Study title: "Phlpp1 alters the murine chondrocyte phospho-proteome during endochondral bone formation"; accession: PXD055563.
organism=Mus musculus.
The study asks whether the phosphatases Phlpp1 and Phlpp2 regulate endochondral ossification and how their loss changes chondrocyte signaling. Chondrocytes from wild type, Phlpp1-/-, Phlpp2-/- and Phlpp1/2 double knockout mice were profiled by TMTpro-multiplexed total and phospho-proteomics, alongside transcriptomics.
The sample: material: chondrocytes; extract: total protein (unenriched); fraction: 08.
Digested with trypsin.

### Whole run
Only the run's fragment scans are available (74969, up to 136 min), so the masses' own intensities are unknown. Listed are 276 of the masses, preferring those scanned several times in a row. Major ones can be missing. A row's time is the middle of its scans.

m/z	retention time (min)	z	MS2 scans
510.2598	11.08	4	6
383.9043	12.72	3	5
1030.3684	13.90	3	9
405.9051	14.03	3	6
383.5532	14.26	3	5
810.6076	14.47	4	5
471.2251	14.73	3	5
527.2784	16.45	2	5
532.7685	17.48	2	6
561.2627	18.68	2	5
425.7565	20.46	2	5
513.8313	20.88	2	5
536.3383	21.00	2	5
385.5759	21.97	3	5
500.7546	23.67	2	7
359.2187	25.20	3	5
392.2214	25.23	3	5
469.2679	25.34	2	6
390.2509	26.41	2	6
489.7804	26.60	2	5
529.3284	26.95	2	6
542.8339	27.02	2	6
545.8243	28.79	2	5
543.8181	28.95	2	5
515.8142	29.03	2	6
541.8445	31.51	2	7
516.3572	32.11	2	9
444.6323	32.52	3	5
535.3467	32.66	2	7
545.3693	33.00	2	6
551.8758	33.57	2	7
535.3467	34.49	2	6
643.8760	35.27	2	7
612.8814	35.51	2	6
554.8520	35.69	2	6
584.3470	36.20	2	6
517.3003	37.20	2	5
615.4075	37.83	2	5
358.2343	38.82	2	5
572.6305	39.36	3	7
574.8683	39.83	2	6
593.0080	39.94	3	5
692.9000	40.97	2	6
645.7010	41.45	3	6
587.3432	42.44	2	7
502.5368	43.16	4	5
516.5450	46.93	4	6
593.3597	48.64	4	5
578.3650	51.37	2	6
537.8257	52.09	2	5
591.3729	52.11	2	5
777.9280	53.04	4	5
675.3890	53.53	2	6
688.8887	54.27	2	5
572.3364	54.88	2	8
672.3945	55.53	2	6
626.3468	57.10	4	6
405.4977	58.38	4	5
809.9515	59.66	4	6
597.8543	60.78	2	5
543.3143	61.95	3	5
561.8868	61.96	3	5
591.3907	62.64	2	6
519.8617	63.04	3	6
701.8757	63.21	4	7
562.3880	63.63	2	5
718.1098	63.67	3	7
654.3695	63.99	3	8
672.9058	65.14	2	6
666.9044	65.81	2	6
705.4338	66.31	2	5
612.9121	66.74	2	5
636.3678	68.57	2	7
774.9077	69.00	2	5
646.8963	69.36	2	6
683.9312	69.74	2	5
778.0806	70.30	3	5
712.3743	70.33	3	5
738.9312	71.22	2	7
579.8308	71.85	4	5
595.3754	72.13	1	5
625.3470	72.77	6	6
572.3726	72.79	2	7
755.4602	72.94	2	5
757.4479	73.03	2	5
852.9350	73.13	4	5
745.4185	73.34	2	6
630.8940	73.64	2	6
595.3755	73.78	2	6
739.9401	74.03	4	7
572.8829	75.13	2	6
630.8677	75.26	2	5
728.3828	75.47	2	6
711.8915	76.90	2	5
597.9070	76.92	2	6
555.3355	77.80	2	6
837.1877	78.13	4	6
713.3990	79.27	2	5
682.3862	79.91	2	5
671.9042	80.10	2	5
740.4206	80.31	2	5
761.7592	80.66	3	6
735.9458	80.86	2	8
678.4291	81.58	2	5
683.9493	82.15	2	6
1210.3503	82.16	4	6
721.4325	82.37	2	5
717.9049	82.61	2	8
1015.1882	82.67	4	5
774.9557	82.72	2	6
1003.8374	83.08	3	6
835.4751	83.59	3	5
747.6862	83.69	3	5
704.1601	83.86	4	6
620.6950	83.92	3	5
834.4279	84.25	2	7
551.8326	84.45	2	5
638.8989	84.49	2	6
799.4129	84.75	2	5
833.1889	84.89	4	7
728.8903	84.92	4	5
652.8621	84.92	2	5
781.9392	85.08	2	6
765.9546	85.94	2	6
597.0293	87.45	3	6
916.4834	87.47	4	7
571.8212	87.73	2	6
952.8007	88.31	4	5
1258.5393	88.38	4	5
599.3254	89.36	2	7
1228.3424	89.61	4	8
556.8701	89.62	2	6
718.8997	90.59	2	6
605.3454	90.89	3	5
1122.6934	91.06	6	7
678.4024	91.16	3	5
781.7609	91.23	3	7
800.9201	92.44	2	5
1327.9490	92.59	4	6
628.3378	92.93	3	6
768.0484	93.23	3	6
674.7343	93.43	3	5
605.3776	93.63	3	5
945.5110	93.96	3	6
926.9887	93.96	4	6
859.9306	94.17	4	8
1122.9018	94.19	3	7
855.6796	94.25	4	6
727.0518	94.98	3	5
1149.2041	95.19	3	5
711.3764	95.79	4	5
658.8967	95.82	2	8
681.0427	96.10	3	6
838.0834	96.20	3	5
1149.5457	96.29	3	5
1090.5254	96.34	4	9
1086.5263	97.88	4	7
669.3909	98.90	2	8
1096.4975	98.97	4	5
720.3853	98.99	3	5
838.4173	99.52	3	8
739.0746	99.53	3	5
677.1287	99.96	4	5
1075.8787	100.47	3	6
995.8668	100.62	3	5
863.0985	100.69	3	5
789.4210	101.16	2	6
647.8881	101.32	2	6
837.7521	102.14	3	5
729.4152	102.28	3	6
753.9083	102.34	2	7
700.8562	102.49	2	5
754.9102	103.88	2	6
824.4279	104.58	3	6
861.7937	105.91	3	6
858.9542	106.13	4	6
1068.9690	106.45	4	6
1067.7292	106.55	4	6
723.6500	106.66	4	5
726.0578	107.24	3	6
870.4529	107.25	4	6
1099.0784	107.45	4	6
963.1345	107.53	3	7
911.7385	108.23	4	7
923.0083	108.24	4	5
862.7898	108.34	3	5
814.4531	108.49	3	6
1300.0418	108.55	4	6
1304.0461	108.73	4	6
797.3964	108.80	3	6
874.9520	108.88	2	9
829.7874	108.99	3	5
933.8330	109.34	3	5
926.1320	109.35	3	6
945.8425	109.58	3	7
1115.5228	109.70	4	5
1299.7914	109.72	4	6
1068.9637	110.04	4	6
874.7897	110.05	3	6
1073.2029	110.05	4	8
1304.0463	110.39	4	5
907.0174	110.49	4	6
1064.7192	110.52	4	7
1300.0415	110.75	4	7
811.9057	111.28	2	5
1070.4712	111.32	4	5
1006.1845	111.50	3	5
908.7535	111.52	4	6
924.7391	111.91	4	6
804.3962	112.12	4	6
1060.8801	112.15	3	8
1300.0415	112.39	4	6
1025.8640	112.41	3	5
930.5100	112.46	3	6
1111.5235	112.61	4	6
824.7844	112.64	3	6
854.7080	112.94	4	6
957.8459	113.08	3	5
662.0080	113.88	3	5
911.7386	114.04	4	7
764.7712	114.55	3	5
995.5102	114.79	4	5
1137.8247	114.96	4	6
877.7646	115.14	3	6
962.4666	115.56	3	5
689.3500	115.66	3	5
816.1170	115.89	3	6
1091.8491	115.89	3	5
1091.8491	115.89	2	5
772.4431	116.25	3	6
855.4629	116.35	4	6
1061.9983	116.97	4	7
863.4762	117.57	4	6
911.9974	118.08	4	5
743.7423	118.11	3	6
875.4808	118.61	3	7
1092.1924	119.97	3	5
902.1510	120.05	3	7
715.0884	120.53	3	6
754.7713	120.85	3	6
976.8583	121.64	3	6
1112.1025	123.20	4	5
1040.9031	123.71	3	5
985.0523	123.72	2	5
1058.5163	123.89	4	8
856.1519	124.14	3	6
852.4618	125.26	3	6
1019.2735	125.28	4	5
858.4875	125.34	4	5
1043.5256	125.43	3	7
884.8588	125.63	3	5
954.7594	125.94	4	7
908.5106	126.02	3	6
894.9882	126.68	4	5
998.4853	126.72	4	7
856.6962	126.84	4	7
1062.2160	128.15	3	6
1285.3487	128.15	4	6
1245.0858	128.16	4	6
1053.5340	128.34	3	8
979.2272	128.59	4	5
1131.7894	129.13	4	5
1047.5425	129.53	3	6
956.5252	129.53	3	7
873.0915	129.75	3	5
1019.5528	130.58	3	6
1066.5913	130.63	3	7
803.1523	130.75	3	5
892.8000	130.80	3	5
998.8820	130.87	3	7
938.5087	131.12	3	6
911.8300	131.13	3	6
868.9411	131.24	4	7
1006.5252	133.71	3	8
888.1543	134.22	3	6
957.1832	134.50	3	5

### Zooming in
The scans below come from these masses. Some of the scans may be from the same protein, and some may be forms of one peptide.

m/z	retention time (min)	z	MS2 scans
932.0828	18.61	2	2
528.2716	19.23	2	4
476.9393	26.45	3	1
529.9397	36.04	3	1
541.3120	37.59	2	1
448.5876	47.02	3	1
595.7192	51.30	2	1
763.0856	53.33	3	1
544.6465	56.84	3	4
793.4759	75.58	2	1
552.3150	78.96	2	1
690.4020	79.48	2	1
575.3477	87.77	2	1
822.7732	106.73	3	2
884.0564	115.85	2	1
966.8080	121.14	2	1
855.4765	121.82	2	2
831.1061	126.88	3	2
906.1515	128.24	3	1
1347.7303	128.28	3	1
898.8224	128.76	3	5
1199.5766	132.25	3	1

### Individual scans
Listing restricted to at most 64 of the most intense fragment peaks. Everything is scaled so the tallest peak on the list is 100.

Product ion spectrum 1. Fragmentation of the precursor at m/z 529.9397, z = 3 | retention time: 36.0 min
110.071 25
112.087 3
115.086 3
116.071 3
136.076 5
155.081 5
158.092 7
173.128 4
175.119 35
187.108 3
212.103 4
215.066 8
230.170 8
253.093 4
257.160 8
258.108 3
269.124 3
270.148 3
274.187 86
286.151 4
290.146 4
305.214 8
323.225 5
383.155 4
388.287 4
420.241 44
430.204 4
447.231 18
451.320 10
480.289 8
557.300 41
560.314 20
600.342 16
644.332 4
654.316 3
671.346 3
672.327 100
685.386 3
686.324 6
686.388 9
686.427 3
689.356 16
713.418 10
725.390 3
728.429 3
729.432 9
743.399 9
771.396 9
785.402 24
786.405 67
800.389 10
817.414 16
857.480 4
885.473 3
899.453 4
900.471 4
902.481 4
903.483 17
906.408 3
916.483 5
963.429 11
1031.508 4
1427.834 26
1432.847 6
Possible identities:
* (+304.21)-DHDVQELGSQR, probability 99%
Identified fragments: 175.119 y1 | 447.231 y4 | 560.314 y5 | 689.356 y6 | 817.414 y7 | 916.483 y8 | 1031.508 y9 | 420.241 b1 | 557.300 b2 | 672.327 b3 | 771.396 b4 | 899.453 b5 | 158.092 y1-17 | 286.151 y2-17 | 430.204 y4-17 | 671.346 y6-18 | 800.389 y7-17 | 270.148 b2-18^2+ | 654.316 b3-18 | 644.332 a3 | 743.399 a4 | 253.093 internal HD | 258.108 internal QE | 110.071 H immonium | 112.087 R-17 immonium | 305.214 intact tag

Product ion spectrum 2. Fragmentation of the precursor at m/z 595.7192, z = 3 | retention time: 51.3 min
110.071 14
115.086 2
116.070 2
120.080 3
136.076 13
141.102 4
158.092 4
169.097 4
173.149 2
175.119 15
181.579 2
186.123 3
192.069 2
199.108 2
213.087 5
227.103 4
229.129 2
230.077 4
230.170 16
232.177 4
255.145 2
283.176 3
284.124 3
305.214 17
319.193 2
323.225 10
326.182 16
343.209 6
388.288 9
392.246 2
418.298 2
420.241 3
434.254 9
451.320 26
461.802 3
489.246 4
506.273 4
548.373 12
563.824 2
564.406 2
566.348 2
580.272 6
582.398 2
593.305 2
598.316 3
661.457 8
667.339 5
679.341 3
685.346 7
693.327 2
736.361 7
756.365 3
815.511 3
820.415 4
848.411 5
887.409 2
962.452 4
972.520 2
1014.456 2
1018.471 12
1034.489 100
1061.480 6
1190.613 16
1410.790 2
Possible identities:
* (+304.21)-K(+304.21)NATTPLK(+304.21), probability 90%
Identified fragments: 451.320 y1 | 564.406 y2 | 661.457 y3 | 461.802 b3^2+ | 305.214 intact tag
Looks chimeric with: (+304.21)-MYSYPAR [z=2] - 175.119 y1 | 343.209 y3 | 506.273 y4 | 593.305 y5 | 756.365 y6

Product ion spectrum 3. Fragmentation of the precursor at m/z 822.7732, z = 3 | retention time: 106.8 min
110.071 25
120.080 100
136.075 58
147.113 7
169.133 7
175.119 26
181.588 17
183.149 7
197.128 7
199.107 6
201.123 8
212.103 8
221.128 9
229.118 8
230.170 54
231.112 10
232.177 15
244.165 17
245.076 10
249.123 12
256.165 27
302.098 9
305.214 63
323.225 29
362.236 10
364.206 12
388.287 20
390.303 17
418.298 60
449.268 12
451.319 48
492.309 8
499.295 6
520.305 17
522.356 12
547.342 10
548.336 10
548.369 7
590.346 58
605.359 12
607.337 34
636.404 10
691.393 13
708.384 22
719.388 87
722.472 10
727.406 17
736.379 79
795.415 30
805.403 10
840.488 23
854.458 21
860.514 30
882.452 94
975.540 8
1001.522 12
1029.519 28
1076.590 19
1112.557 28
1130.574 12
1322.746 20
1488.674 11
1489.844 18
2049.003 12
Possible identities: unknown

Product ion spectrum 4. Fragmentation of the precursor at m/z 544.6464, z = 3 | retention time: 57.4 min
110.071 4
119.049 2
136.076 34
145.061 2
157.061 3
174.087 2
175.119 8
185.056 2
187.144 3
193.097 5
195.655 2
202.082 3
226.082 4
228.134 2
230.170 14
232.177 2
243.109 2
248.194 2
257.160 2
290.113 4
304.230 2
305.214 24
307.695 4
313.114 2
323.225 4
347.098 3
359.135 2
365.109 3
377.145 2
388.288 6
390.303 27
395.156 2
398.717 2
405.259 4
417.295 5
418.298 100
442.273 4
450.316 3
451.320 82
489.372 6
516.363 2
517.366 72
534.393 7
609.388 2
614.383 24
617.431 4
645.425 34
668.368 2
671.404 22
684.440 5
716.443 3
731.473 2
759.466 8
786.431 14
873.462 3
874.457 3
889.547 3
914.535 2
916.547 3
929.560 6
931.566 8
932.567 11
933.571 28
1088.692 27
Possible identities:
* (+304.21)-IVQNSN(+0.98)GYK(+304.21), probability 99%
Identified fragments: 451.320 y1 | 614.383 y2 | 307.695 y2^2+ | 671.404 y3 | 786.431 y4 | 873.462 y5 | 418.298 b1 | 517.366 b2 | 645.425 b3 | 759.466 b4 | 390.303 a1 | 489.372 a2 | 617.431 a3 | 731.473 a4 | 174.087 internal NS-28 | 202.082 internal NS | 228.134 internal VQ | 243.109 internal QN | 136.076 Y immonium | 305.214 intact tag

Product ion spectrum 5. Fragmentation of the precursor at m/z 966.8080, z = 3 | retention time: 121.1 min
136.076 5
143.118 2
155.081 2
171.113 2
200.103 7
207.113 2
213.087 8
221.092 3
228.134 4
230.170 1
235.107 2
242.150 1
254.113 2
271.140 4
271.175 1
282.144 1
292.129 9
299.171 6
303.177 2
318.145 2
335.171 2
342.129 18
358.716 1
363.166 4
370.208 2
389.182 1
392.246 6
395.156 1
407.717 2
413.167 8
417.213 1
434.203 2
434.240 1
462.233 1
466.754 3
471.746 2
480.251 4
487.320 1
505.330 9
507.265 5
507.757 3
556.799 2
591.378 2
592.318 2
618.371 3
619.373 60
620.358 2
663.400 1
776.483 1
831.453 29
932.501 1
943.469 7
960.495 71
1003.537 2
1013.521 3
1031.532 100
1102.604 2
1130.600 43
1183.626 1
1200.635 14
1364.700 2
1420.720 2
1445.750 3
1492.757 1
Possible identities:
* (+304.21)-SISALC(+57.02)EATGADVEEVATAIGMDQR, probability 55%
Identified fragments: 303.177 y2 | 392.246 b1 | 505.330 b2 | 663.400 b4 | 776.483 b5 | 487.320 b2-18

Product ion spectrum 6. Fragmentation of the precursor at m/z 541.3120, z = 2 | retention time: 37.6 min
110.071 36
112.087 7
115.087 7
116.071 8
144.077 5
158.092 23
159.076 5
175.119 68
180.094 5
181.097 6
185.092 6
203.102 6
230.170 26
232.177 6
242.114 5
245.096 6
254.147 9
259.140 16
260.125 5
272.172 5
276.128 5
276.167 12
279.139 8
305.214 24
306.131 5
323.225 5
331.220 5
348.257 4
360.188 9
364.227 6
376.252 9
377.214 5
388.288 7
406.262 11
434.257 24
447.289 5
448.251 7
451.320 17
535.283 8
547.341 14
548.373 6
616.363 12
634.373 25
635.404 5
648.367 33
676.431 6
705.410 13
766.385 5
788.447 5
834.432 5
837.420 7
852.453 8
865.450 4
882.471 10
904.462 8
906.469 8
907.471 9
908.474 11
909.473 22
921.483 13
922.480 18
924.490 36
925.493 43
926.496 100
Possible identities:
* (+304.21)-ELSATTR, probability 99%
Identified fragments: 175.119 y1 | 276.167 y2 | 377.214 y3 | 448.251 y4 | 535.283 y5 | 648.367 y6 | 434.257 b1 | 547.341 b2 | 634.373 b3 | 705.410 b4 | 158.092 y1-17 | 259.140 y2-17 | 360.188 y3-17 | 616.363 b3-18 | 788.447 b5-18 | 406.262 a1 | 242.114 internal SAT-18 | 260.125 internal SAT | 112.087 R-17 immonium | 305.214 intact tag

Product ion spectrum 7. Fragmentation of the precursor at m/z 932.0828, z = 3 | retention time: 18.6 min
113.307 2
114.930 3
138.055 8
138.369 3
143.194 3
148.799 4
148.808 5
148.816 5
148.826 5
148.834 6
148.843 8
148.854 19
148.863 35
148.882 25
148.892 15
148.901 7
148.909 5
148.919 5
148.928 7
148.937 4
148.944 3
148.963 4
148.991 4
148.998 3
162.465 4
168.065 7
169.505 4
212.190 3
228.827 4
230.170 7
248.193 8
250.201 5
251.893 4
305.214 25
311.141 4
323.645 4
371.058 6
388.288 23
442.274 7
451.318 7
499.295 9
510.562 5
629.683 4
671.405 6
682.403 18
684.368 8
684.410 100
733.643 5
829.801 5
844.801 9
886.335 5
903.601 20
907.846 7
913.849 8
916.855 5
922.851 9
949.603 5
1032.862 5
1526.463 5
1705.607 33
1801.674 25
Possible identities: no peptide assigned

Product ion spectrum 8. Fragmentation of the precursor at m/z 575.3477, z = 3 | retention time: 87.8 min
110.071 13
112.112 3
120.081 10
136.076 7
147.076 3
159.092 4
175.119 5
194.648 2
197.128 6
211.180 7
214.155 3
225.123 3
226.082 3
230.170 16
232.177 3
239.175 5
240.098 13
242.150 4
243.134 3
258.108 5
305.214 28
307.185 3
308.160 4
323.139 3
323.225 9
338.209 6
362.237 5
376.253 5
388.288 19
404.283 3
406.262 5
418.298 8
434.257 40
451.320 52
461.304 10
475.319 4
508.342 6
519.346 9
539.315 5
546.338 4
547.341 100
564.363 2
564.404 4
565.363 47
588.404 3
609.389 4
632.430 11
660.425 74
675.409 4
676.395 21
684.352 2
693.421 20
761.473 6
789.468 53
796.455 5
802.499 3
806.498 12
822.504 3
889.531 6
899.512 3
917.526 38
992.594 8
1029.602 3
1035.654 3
Possible identities: unknown

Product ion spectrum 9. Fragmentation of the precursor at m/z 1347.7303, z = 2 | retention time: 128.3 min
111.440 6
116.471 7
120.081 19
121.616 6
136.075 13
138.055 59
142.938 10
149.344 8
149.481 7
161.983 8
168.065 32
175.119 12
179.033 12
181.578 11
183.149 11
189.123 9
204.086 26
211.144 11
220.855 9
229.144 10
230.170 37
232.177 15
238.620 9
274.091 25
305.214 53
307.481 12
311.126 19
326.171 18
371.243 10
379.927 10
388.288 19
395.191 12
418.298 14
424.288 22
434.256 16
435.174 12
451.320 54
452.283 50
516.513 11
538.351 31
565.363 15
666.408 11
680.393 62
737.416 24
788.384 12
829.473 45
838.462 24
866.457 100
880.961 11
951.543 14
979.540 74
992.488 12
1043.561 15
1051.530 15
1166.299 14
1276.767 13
Possible identities:
* (+304.21)-FLDGELPLDSFIDVYQSK(+304.21), probability 99%
Identified fragments: 451.320 y1 | 538.351 y2 | 666.408 y3 | 829.473 y4 | 1043.561 y6 | 452.283 b1 | 565.363 b2 | 680.393 b3 | 737.416 b4 | 866.457 b5 | 979.540 b6 | 424.288 a1 | 838.462 a5 | 951.543 a6 | 183.149 internal LP-28 | 211.144 internal LP | 326.171 internal PLD | 120.081 F immonium | 136.075 Y immonium | 305.214 intact tag

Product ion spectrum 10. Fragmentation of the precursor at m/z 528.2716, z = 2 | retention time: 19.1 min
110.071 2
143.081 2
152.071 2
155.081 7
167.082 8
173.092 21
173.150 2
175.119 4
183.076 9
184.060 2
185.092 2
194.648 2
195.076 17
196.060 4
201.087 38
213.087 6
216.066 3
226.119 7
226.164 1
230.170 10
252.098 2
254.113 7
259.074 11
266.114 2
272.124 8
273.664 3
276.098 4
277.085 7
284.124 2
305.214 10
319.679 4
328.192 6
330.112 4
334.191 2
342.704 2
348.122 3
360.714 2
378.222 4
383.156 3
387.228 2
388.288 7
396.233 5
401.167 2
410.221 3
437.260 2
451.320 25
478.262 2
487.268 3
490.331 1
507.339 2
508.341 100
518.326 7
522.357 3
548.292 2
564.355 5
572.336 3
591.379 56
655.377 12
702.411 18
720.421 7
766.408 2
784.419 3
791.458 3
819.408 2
Possible identities:
* EAAEM(+15.99)GK(+304.21), probability 99%
Identified fragments: 451.320 y1 | 508.341 y2 | 655.377 y3 | 784.419 y4 | 201.087 b2 | 272.124 b3 | 401.167 b4 | 490.331 y2-18 | 591.379 y3-64 | 720.421 y4-64 | 766.408 y4-18 | 791.458 y5-64 | 183.076 b2-18 | 254.113 b3-18 | 383.156 b4-18 | 173.092 a2 | 143.081 internal AA | 259.074 internal EM(+15.99)-18 | 277.085 internal EM(+15.99) | 330.112 internal AEM(+15.99)-18 | 348.122 internal AEM(+15.99) | 305.214 intact tag

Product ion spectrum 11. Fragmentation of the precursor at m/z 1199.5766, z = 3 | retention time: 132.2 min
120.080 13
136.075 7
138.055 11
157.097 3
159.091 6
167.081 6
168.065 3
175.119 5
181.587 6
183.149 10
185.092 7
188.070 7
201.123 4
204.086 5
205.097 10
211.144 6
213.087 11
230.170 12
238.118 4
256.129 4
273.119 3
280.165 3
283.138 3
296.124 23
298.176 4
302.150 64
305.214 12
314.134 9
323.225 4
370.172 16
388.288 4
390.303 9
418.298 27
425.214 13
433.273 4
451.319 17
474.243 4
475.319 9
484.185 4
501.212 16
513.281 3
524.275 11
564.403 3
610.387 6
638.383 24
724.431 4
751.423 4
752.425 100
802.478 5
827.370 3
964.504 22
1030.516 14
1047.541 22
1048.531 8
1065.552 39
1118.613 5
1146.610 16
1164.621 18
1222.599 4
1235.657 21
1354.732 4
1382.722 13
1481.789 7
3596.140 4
Possible identities:
* (+304.21)-IGYNPDTVAFVPISGWNGDNMLEPSANMPW, probability 90%
Identified fragments: 205.097 y1 | 302.150 y2 | 418.298 b1 | 475.319 b2 | 638.383 b3 | 752.425 b4 | 964.504 b6 | 1065.552 b7 | 1164.621 b8 | 1235.657 b9 | 1382.722 b10 | 1481.789 b11 | 1047.541 b7-18 | 1048.531 b7-17 | 1146.610 b8-18 | 390.303 a1 | 610.387 a3 | 724.431 a4 | 1354.732 a10 | 157.097 internal PS-28 | 167.081 internal PS-18 | 183.149 internal PI-28 | 185.092 internal PS | 201.123 internal TV | 211.144 internal PI | 213.087 internal PD | 238.118 internal PSA-18 | 256.129 internal PSA | 273.119 internal SAN | 280.165 internal PIS-18 | 296.124 internal PDT-18 | 298.176 internal PIS | 314.134 internal PDT | 370.172 internal PSAN | 501.212 internal PSANM | 120.080 F immonium | 136.075 Y immonium | 159.091 W immonium | 305.214 intact tag

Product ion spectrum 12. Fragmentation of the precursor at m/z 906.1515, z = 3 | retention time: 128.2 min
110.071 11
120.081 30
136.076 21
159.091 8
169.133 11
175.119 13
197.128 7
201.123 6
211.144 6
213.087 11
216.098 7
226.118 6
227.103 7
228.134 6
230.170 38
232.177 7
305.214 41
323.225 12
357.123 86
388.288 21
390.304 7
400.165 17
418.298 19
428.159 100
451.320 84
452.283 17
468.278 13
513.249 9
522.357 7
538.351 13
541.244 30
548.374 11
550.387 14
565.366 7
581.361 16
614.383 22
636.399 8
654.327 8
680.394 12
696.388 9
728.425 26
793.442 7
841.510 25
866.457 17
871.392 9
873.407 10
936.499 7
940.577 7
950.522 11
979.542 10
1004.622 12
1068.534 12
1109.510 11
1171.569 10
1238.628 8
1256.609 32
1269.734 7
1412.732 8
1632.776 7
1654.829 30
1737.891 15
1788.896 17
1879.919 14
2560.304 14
Against scan 9, this peptide measures about 21.99 Da heavier. The peaks in common include scan 9's b1, b2, b3, b5, b6, y1 and y2.
Possible identities:
* (+304.21)-FLDGELPLDSFIDVYQSK(+304.21) with a sodium ion in place of a proton (+21.982 Da) (unlocalised), probability 90%
Identified fragments: 451.320 y1 | 538.351 y2 | 1412.732 y9 | 1737.891 y12 | 452.283 b1 | 565.366 b2 | 680.394 b3 | 866.457 b5 | 979.542 b6 | 1788.896 b13 | 120.081 F immonium | 136.076 Y immonium | 305.214 intact tag

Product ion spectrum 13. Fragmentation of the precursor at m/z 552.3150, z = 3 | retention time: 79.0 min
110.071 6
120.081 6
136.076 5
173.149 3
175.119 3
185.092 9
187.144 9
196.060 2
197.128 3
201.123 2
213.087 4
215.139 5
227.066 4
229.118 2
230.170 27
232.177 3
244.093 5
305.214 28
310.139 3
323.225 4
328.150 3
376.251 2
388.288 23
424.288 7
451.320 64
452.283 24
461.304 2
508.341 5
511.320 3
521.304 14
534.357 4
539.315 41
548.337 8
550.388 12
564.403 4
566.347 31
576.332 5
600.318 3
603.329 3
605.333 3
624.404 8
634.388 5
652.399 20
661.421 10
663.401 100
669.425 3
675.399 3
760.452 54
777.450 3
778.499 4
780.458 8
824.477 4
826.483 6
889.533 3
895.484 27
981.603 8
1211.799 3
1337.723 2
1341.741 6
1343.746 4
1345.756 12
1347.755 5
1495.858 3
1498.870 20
Possible identities:
* (+304.21)-FSLQDPPN(+0.98)K(+304.21), probability 99%
Identified fragments: 451.320 y1 | 566.347 y2 | 663.401 y3 | 760.452 y4 | 452.283 b1 | 539.315 b2 | 652.399 b3 | 780.458 b4 | 895.484 b5 | 548.337 y2-18 | 521.304 b2-18 | 634.388 b3-18 | 424.288 a1 | 511.320 a2 | 624.404 a3 | 185.092 internal DP-28 | 201.123 internal SL | 213.087 internal DP | 244.093 internal QD | 310.139 internal DPP | 120.081 F immonium | 305.214 intact tag

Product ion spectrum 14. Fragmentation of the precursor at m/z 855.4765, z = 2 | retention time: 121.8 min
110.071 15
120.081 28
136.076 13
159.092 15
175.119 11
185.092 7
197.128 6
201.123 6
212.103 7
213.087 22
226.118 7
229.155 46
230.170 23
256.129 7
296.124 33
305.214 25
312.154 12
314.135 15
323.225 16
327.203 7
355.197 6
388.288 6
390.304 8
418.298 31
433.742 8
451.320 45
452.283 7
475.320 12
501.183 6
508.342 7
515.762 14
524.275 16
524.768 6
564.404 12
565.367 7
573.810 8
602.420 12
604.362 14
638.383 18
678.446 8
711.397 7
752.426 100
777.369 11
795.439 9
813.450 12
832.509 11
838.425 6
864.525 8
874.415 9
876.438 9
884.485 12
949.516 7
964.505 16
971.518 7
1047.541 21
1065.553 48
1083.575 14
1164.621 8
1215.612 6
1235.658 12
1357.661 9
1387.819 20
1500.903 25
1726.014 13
Compared with scan 11, this peptide measures about 1886.77 Da lighter. Shared peaks include that scan's b1, b2, b3, b4, b6, b7, b8 and b9.
Possible identities:
* (+304.21)-IGYNPDTVAFVPI, probability 99%
Identified fragments: 229.155 y2 | 418.298 b1 | 475.320 b2 | 638.383 b3 | 752.426 b4 | 964.505 b6 | 1065.553 b7 | 1164.621 b8 | 1235.658 b9 | 1047.541 b7-18 | 390.304 a1 | 296.124 internal PDT-18 | 314.135 internal PDT | 120.081 F immonium | 136.076 Y immonium | 305.214 intact tag

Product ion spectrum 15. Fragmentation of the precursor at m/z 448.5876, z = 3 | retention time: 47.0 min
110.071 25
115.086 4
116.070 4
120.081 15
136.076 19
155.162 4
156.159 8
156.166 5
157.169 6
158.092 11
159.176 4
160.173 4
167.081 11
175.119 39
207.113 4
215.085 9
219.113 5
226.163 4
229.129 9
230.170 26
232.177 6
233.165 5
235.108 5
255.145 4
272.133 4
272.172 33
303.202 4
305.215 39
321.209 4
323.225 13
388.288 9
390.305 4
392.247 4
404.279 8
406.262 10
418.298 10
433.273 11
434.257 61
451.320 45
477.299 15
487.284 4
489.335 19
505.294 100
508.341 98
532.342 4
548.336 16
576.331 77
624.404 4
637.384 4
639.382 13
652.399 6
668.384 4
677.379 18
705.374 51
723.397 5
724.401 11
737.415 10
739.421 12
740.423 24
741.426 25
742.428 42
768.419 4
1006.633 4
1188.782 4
Possible identities:
* (+304.21)-EAAEMGK(+304.21), probability 99%
Identified fragments: 451.320 y1 | 226.163 y1^2+ | 508.341 y2 | 639.382 y3 | 768.419 y4 | 434.257 b1 | 505.294 b2 | 576.331 b3 | 705.374 b4 | 487.284 b2-18 | 406.262 a1 | 477.299 a2 | 548.336 a3 | 677.379 a4 | 305.215 intact tag

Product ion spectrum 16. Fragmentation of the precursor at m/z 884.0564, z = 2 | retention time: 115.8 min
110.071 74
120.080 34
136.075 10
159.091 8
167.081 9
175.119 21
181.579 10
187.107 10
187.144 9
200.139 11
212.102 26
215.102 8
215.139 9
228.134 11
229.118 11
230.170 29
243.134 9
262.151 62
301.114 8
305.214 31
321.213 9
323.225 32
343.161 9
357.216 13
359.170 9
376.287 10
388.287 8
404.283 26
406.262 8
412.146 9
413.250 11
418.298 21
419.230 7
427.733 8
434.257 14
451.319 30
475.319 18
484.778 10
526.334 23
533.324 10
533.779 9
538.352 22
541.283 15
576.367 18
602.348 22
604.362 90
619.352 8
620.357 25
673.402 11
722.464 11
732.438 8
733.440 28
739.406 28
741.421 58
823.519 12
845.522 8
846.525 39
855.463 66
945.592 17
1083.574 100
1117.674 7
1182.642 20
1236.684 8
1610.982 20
Possible identities: none found

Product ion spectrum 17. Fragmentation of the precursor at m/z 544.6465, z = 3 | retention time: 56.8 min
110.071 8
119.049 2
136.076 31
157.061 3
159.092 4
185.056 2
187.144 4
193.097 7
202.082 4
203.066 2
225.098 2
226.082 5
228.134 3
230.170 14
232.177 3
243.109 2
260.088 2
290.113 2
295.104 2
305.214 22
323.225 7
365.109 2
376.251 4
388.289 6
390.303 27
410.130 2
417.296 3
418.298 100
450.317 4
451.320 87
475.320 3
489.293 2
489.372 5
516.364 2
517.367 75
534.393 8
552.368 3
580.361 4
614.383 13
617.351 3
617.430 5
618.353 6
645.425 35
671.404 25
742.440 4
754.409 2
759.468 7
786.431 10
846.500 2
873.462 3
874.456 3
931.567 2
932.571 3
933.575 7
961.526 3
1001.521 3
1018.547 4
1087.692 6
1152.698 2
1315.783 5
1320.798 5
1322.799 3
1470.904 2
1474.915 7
The same precursor as scan 4. Recurring here: that scan's b2, b3, b4, y1, y2, y3, y4 and y5.
Possible identities:
* (+304.21)-IVQNSN(+0.98)GYK(+304.21), probability 99%
Identified fragments: 451.320 y1 | 614.383 y2 | 671.404 y3 | 786.431 y4 | 873.462 y5 | 418.298 b1 | 517.367 b2 | 645.425 b3 | 759.468 b4 | 846.500 b5 | 961.526 b6 | 1018.547 b7 | 742.440 b4-17 | 1001.521 b7-17 | 390.303 a1 | 489.372 a2 | 617.430 a3 | 185.056 internal SN(+0.98)-18 | 202.082 internal NS | 203.066 internal SN(+0.98) | 228.134 internal VQ | 243.109 internal QN | 260.088 internal SN(+0.98)G | 136.076 Y immonium | 305.214 intact tag

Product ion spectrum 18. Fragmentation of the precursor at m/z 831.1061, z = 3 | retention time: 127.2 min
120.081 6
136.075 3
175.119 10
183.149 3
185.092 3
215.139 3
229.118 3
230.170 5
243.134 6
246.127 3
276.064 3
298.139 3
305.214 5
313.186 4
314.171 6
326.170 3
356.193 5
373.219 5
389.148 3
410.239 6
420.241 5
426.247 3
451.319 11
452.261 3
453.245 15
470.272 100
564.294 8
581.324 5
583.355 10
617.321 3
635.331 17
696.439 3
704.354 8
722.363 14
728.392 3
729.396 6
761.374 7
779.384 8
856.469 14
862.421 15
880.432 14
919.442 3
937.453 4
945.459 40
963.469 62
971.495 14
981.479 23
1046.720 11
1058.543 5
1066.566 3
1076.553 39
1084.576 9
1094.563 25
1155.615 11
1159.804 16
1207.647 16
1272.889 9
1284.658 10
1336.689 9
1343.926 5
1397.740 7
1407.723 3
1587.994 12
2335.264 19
Possible identities:
* (+304.21)-DGSASGTTLLEALDC(+57.02)ILPPTR, probability 99%
Identified fragments: 175.119 y1 | 373.219 y3 | 470.272 y4 | 583.355 y5 | 696.439 y6 | 856.469 y7 | 971.495 y8 | 1084.576 y9 | 1155.615 y10 | 1284.658 y11 | 1397.740 y12 | 420.241 b1 | 564.294 b3 | 635.331 b4 | 722.363 b5 | 779.384 b6 | 880.432 b7 | 981.479 b8 | 1094.563 b9 | 1207.647 b10 | 1336.689 b11 | 1407.723 b12 | 356.193 y3-17 | 452.261 y4-18 | 453.245 y4-17 | 1066.566 y9-18 | 617.321 b4-18 | 704.354 b5-18 | 761.374 b6-18 | 862.421 b7-18 | 963.469 b8-18 | 1076.553 b9-18 | 215.139 internal TL | 229.118 internal LD | 243.134 internal LE | 276.064 internal DC(+57.02) | 314.171 internal LEA | 389.148 internal LDC(+57.02) | 305.214 intact tag

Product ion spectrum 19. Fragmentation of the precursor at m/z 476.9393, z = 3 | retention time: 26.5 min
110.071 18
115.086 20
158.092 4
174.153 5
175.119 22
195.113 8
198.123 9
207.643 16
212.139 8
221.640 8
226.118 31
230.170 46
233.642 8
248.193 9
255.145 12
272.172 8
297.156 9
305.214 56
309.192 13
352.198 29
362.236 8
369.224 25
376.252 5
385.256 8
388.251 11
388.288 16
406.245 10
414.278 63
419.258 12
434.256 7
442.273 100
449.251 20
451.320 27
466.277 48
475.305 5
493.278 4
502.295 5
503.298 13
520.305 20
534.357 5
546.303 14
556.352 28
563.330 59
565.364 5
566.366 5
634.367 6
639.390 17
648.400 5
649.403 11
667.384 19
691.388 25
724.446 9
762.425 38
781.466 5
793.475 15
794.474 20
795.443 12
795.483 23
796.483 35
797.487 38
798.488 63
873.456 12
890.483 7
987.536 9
Possible identities:
* (+304.21)-HPQAGAPPPPR, probability 99%
Identified fragments: 175.119 y1 | 272.172 y2 | 369.224 y3 | 466.277 y4 | 233.642 y4^2+ | 563.330 y5 | 634.367 y6 | 691.388 y7 | 762.425 y8 | 890.483 y9 | 987.536 y10 | 442.273 b1 | 221.640 b1^2+ | 667.384 b3 | 795.443 b5 | 158.092 y1-17 | 255.145 y2-17 | 352.198 y3-17 | 449.251 y4-17 | 546.303 y5-17 | 873.456 y9-17 | 414.278 a1 | 639.390 a3 | 195.113 internal PP | 198.123 internal PQ-28 | 226.118 internal PQ | 297.156 internal PQA | 110.071 H immonium | 305.214 intact tag

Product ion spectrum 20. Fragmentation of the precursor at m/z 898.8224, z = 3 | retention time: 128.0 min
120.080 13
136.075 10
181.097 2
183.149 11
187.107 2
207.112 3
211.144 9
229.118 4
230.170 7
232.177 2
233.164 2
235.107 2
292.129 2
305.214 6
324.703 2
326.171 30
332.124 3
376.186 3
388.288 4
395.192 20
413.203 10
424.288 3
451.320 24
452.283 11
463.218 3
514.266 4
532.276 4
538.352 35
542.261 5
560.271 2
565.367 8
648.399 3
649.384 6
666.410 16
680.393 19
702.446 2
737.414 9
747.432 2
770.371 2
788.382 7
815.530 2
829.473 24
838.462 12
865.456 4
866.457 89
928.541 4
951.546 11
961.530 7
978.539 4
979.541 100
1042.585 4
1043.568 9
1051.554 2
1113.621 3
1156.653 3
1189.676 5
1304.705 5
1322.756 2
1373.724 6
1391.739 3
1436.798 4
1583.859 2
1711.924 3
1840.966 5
The same neutral mass as scan 9, at another charge and at about the same time. The peaks in common include that scan's b4, b5, b6, y1, y2, y3, y4 and y6.
Possible identities:
* (+304.21)-FLDGELPLDSFIDVYQSK(+304.21), probability 99%
Identified fragments: 451.320 y1 | 538.352 y2 | 666.410 y3 | 829.473 y4 | 928.541 y5 | 1043.568 y6 | 1156.653 y7 | 452.283 b1 | 565.367 b2 | 680.393 b3 | 737.414 b4 | 866.457 b5 | 979.541 b6 | 1189.676 b8 | 1304.705 b9 | 1391.739 b10 | 648.399 y3-18 | 649.384 y3-17 | 324.703 y3-18^2+ | 961.530 b6-18 | 1373.724 b10-18 | 424.288 a1 | 838.462 a5 | 951.546 a6 | 183.149 internal LP-28 | 207.112 internal SF-28 | 211.144 internal LP | 229.118 internal LD | 235.107 internal SF | 292.129 internal YQ | 326.171 internal PLD | 376.186 internal FID | 413.203 internal PLDS | 463.218 internal LDSF | 560.271 internal PLDSF | 120.080 F immonium | 136.075 Y immonium | 305.214 intact tag

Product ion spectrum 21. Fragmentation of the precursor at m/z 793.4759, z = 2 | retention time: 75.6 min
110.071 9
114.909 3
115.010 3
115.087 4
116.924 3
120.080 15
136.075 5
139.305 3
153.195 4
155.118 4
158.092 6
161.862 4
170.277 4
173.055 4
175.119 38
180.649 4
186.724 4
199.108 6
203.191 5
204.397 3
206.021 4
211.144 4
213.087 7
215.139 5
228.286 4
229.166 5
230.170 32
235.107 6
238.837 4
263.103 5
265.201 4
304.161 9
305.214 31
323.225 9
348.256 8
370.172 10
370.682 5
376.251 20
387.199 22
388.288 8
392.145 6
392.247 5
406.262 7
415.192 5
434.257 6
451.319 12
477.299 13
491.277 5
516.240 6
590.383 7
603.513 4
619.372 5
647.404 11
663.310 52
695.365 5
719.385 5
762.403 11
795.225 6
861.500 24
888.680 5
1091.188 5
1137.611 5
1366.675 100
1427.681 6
Possible identities: none found

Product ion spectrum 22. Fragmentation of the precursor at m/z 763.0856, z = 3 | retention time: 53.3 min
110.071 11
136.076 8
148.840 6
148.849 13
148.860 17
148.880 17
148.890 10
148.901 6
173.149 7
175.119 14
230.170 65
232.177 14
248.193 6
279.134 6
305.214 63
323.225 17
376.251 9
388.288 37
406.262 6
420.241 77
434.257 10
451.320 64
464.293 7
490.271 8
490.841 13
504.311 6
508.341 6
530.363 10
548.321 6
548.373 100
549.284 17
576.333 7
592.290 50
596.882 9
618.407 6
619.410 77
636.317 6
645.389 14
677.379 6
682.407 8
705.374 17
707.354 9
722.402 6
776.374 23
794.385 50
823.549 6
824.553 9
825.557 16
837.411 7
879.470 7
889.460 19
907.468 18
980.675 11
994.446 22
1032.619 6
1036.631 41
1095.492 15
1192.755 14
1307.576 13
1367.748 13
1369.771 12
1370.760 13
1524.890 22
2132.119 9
Possible identities:
* (+304.21)-N(+0.98)GDIC(+57.02)ETPDK(+304.21)PK(+304.21), probability 99%
Identified fragments: 451.320 y1 | 548.373 y2 | 980.675 y3 | 490.841 y3^2+ | 1192.755 y5 | 596.882 y5^2+ | 420.241 b1 | 592.290 b3 | 705.374 b4 | 994.446 b6 | 1095.492 b7 | 1307.576 b9 | 530.363 y2-18 | 677.379 a4 | 645.389 internal PDK(+304.21) | 305.214 intact tag

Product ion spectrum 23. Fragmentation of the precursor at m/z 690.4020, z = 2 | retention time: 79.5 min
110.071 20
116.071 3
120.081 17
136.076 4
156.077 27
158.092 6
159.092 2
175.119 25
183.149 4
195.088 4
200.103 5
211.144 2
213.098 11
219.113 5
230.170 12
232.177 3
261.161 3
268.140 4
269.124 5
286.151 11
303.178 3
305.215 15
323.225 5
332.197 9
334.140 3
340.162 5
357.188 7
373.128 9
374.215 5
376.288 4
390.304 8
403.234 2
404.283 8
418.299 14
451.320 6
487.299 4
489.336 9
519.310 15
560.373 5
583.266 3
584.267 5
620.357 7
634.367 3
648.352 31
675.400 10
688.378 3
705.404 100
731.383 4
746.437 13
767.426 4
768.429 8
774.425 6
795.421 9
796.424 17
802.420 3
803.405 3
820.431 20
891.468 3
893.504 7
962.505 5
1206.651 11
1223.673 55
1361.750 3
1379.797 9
Possible identities:
* (+304.21)-LAAN(+0.98)AFLAQR, probability 99%
Identified fragments: 175.119 y1 | 303.178 y2 | 374.215 y3 | 487.299 y4 | 634.367 y5 | 705.404 y6 | 820.431 y7 | 891.468 y8 | 962.505 y9 | 418.299 b1 | 489.336 b2 | 560.373 b3 | 675.400 b4 | 746.437 b5 | 893.504 b6 | 158.092 y1-17 | 286.151 y2-17 | 357.188 y3-17 | 688.378 y6-17 | 803.405 y7-17 | 390.304 a1 | 1379.797 precursor | 200.103 internal AQ | 219.113 internal AF | 261.161 internal FL | 332.197 internal AFL | 334.140 internal N(+0.98)AF | 403.234 internal AFLA | 120.081 F immonium | 305.215 intact tag

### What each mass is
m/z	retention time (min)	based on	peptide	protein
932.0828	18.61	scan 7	unknown	-
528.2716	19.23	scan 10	EAAEM(+15.99)GK(+304.21)	Eef1a1 (or a close relative)
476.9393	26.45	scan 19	(+304.21)-HPQAGAPPPPR	Vps37b
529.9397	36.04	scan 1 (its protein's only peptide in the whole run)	(+304.21)-DHDVQELGSQR	Pop4 (rests on one peptide)
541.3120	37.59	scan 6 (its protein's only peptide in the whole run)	(+304.21)-ELSATTR	Slc35f6 (rests on one peptide)
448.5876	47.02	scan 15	(+304.21)-EAAEMGK(+304.21)	Eef1a1 (or a close relative)
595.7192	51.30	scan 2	(+304.21)-K(+304.21)NATTPLK(+304.21)	Smn1
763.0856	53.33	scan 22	(+304.21)-N(+0.98)GDIC(+57.02)ETPDK(+304.21)PK(+304.21)	Smn1
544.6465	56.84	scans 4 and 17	(+304.21)-IVQNSN(+0.98)GYK(+304.21)	Ugdh
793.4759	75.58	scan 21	unknown	-
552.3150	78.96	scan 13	(+304.21)-FSLQDPPN(+0.98)K(+304.21)	Ugdh
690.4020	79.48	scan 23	(+304.21)-LAAN(+0.98)AFLAQR	Ugdh
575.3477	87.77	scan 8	unknown	-
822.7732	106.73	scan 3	unknown	-
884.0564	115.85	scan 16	unknown	-
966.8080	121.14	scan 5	(+304.21)-SISALC(+57.02)EATGADVEEVATAIGMDQR (uncertain)	Ugdh, if the peptide is right
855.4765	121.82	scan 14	(+304.21)-IGYNPDTVAFVPI	Eef1a1
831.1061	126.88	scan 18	(+304.21)-DGSASGTTLLEALDC(+57.02)ILPPTR	Eef1a1
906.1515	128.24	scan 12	(+304.21)-FLDGELPLDSFIDVYQSK(+304.21) with a sodium ion in place of a proton (+21.982 Da); the site is not settled	Vps37b
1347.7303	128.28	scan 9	(+304.21)-FLDGELPLDSFIDVYQSK(+304.21)	Vps37b
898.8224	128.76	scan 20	(+304.21)-FLDGELPLDSFIDVYQSK(+304.21)	Vps37b
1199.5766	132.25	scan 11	(+304.21)-IGYNPDTVAFVPISGWNGDNMLEPSANMPW	Eef1a1

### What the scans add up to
- Scans 2 and 22: 2 peptides of Survival motor neuron protein (Smn1, P97801). These scans cover residues 53-64 and 80-87 of its 288 residues.
- Scans 4, 13, 17 and 23: 3 peptides of UDP-glucose 6-dehydrogenase (Ugdh, O70475). These scans cover residues 116-124, 221-230 and 481-489 of its 493 residues. Scan 5 may belong here too.
- Scans 9, 12, 19 and 20: 2 peptides of Vacuolar protein sorting-associated protein 37B (Vps37b, Q8R0J7). These scans cover residues 128-145 and 169-179 of its 285 residues.
- Scans 10, 11, 14, 15 and 18: 4 peptides of Elongation factor 1-alpha 1 (Eef1a1, P10126). These scans cover residues 45-51, 181-210 and 220-240 of its 462 residues. 1 of the peptides could also come from a close relative.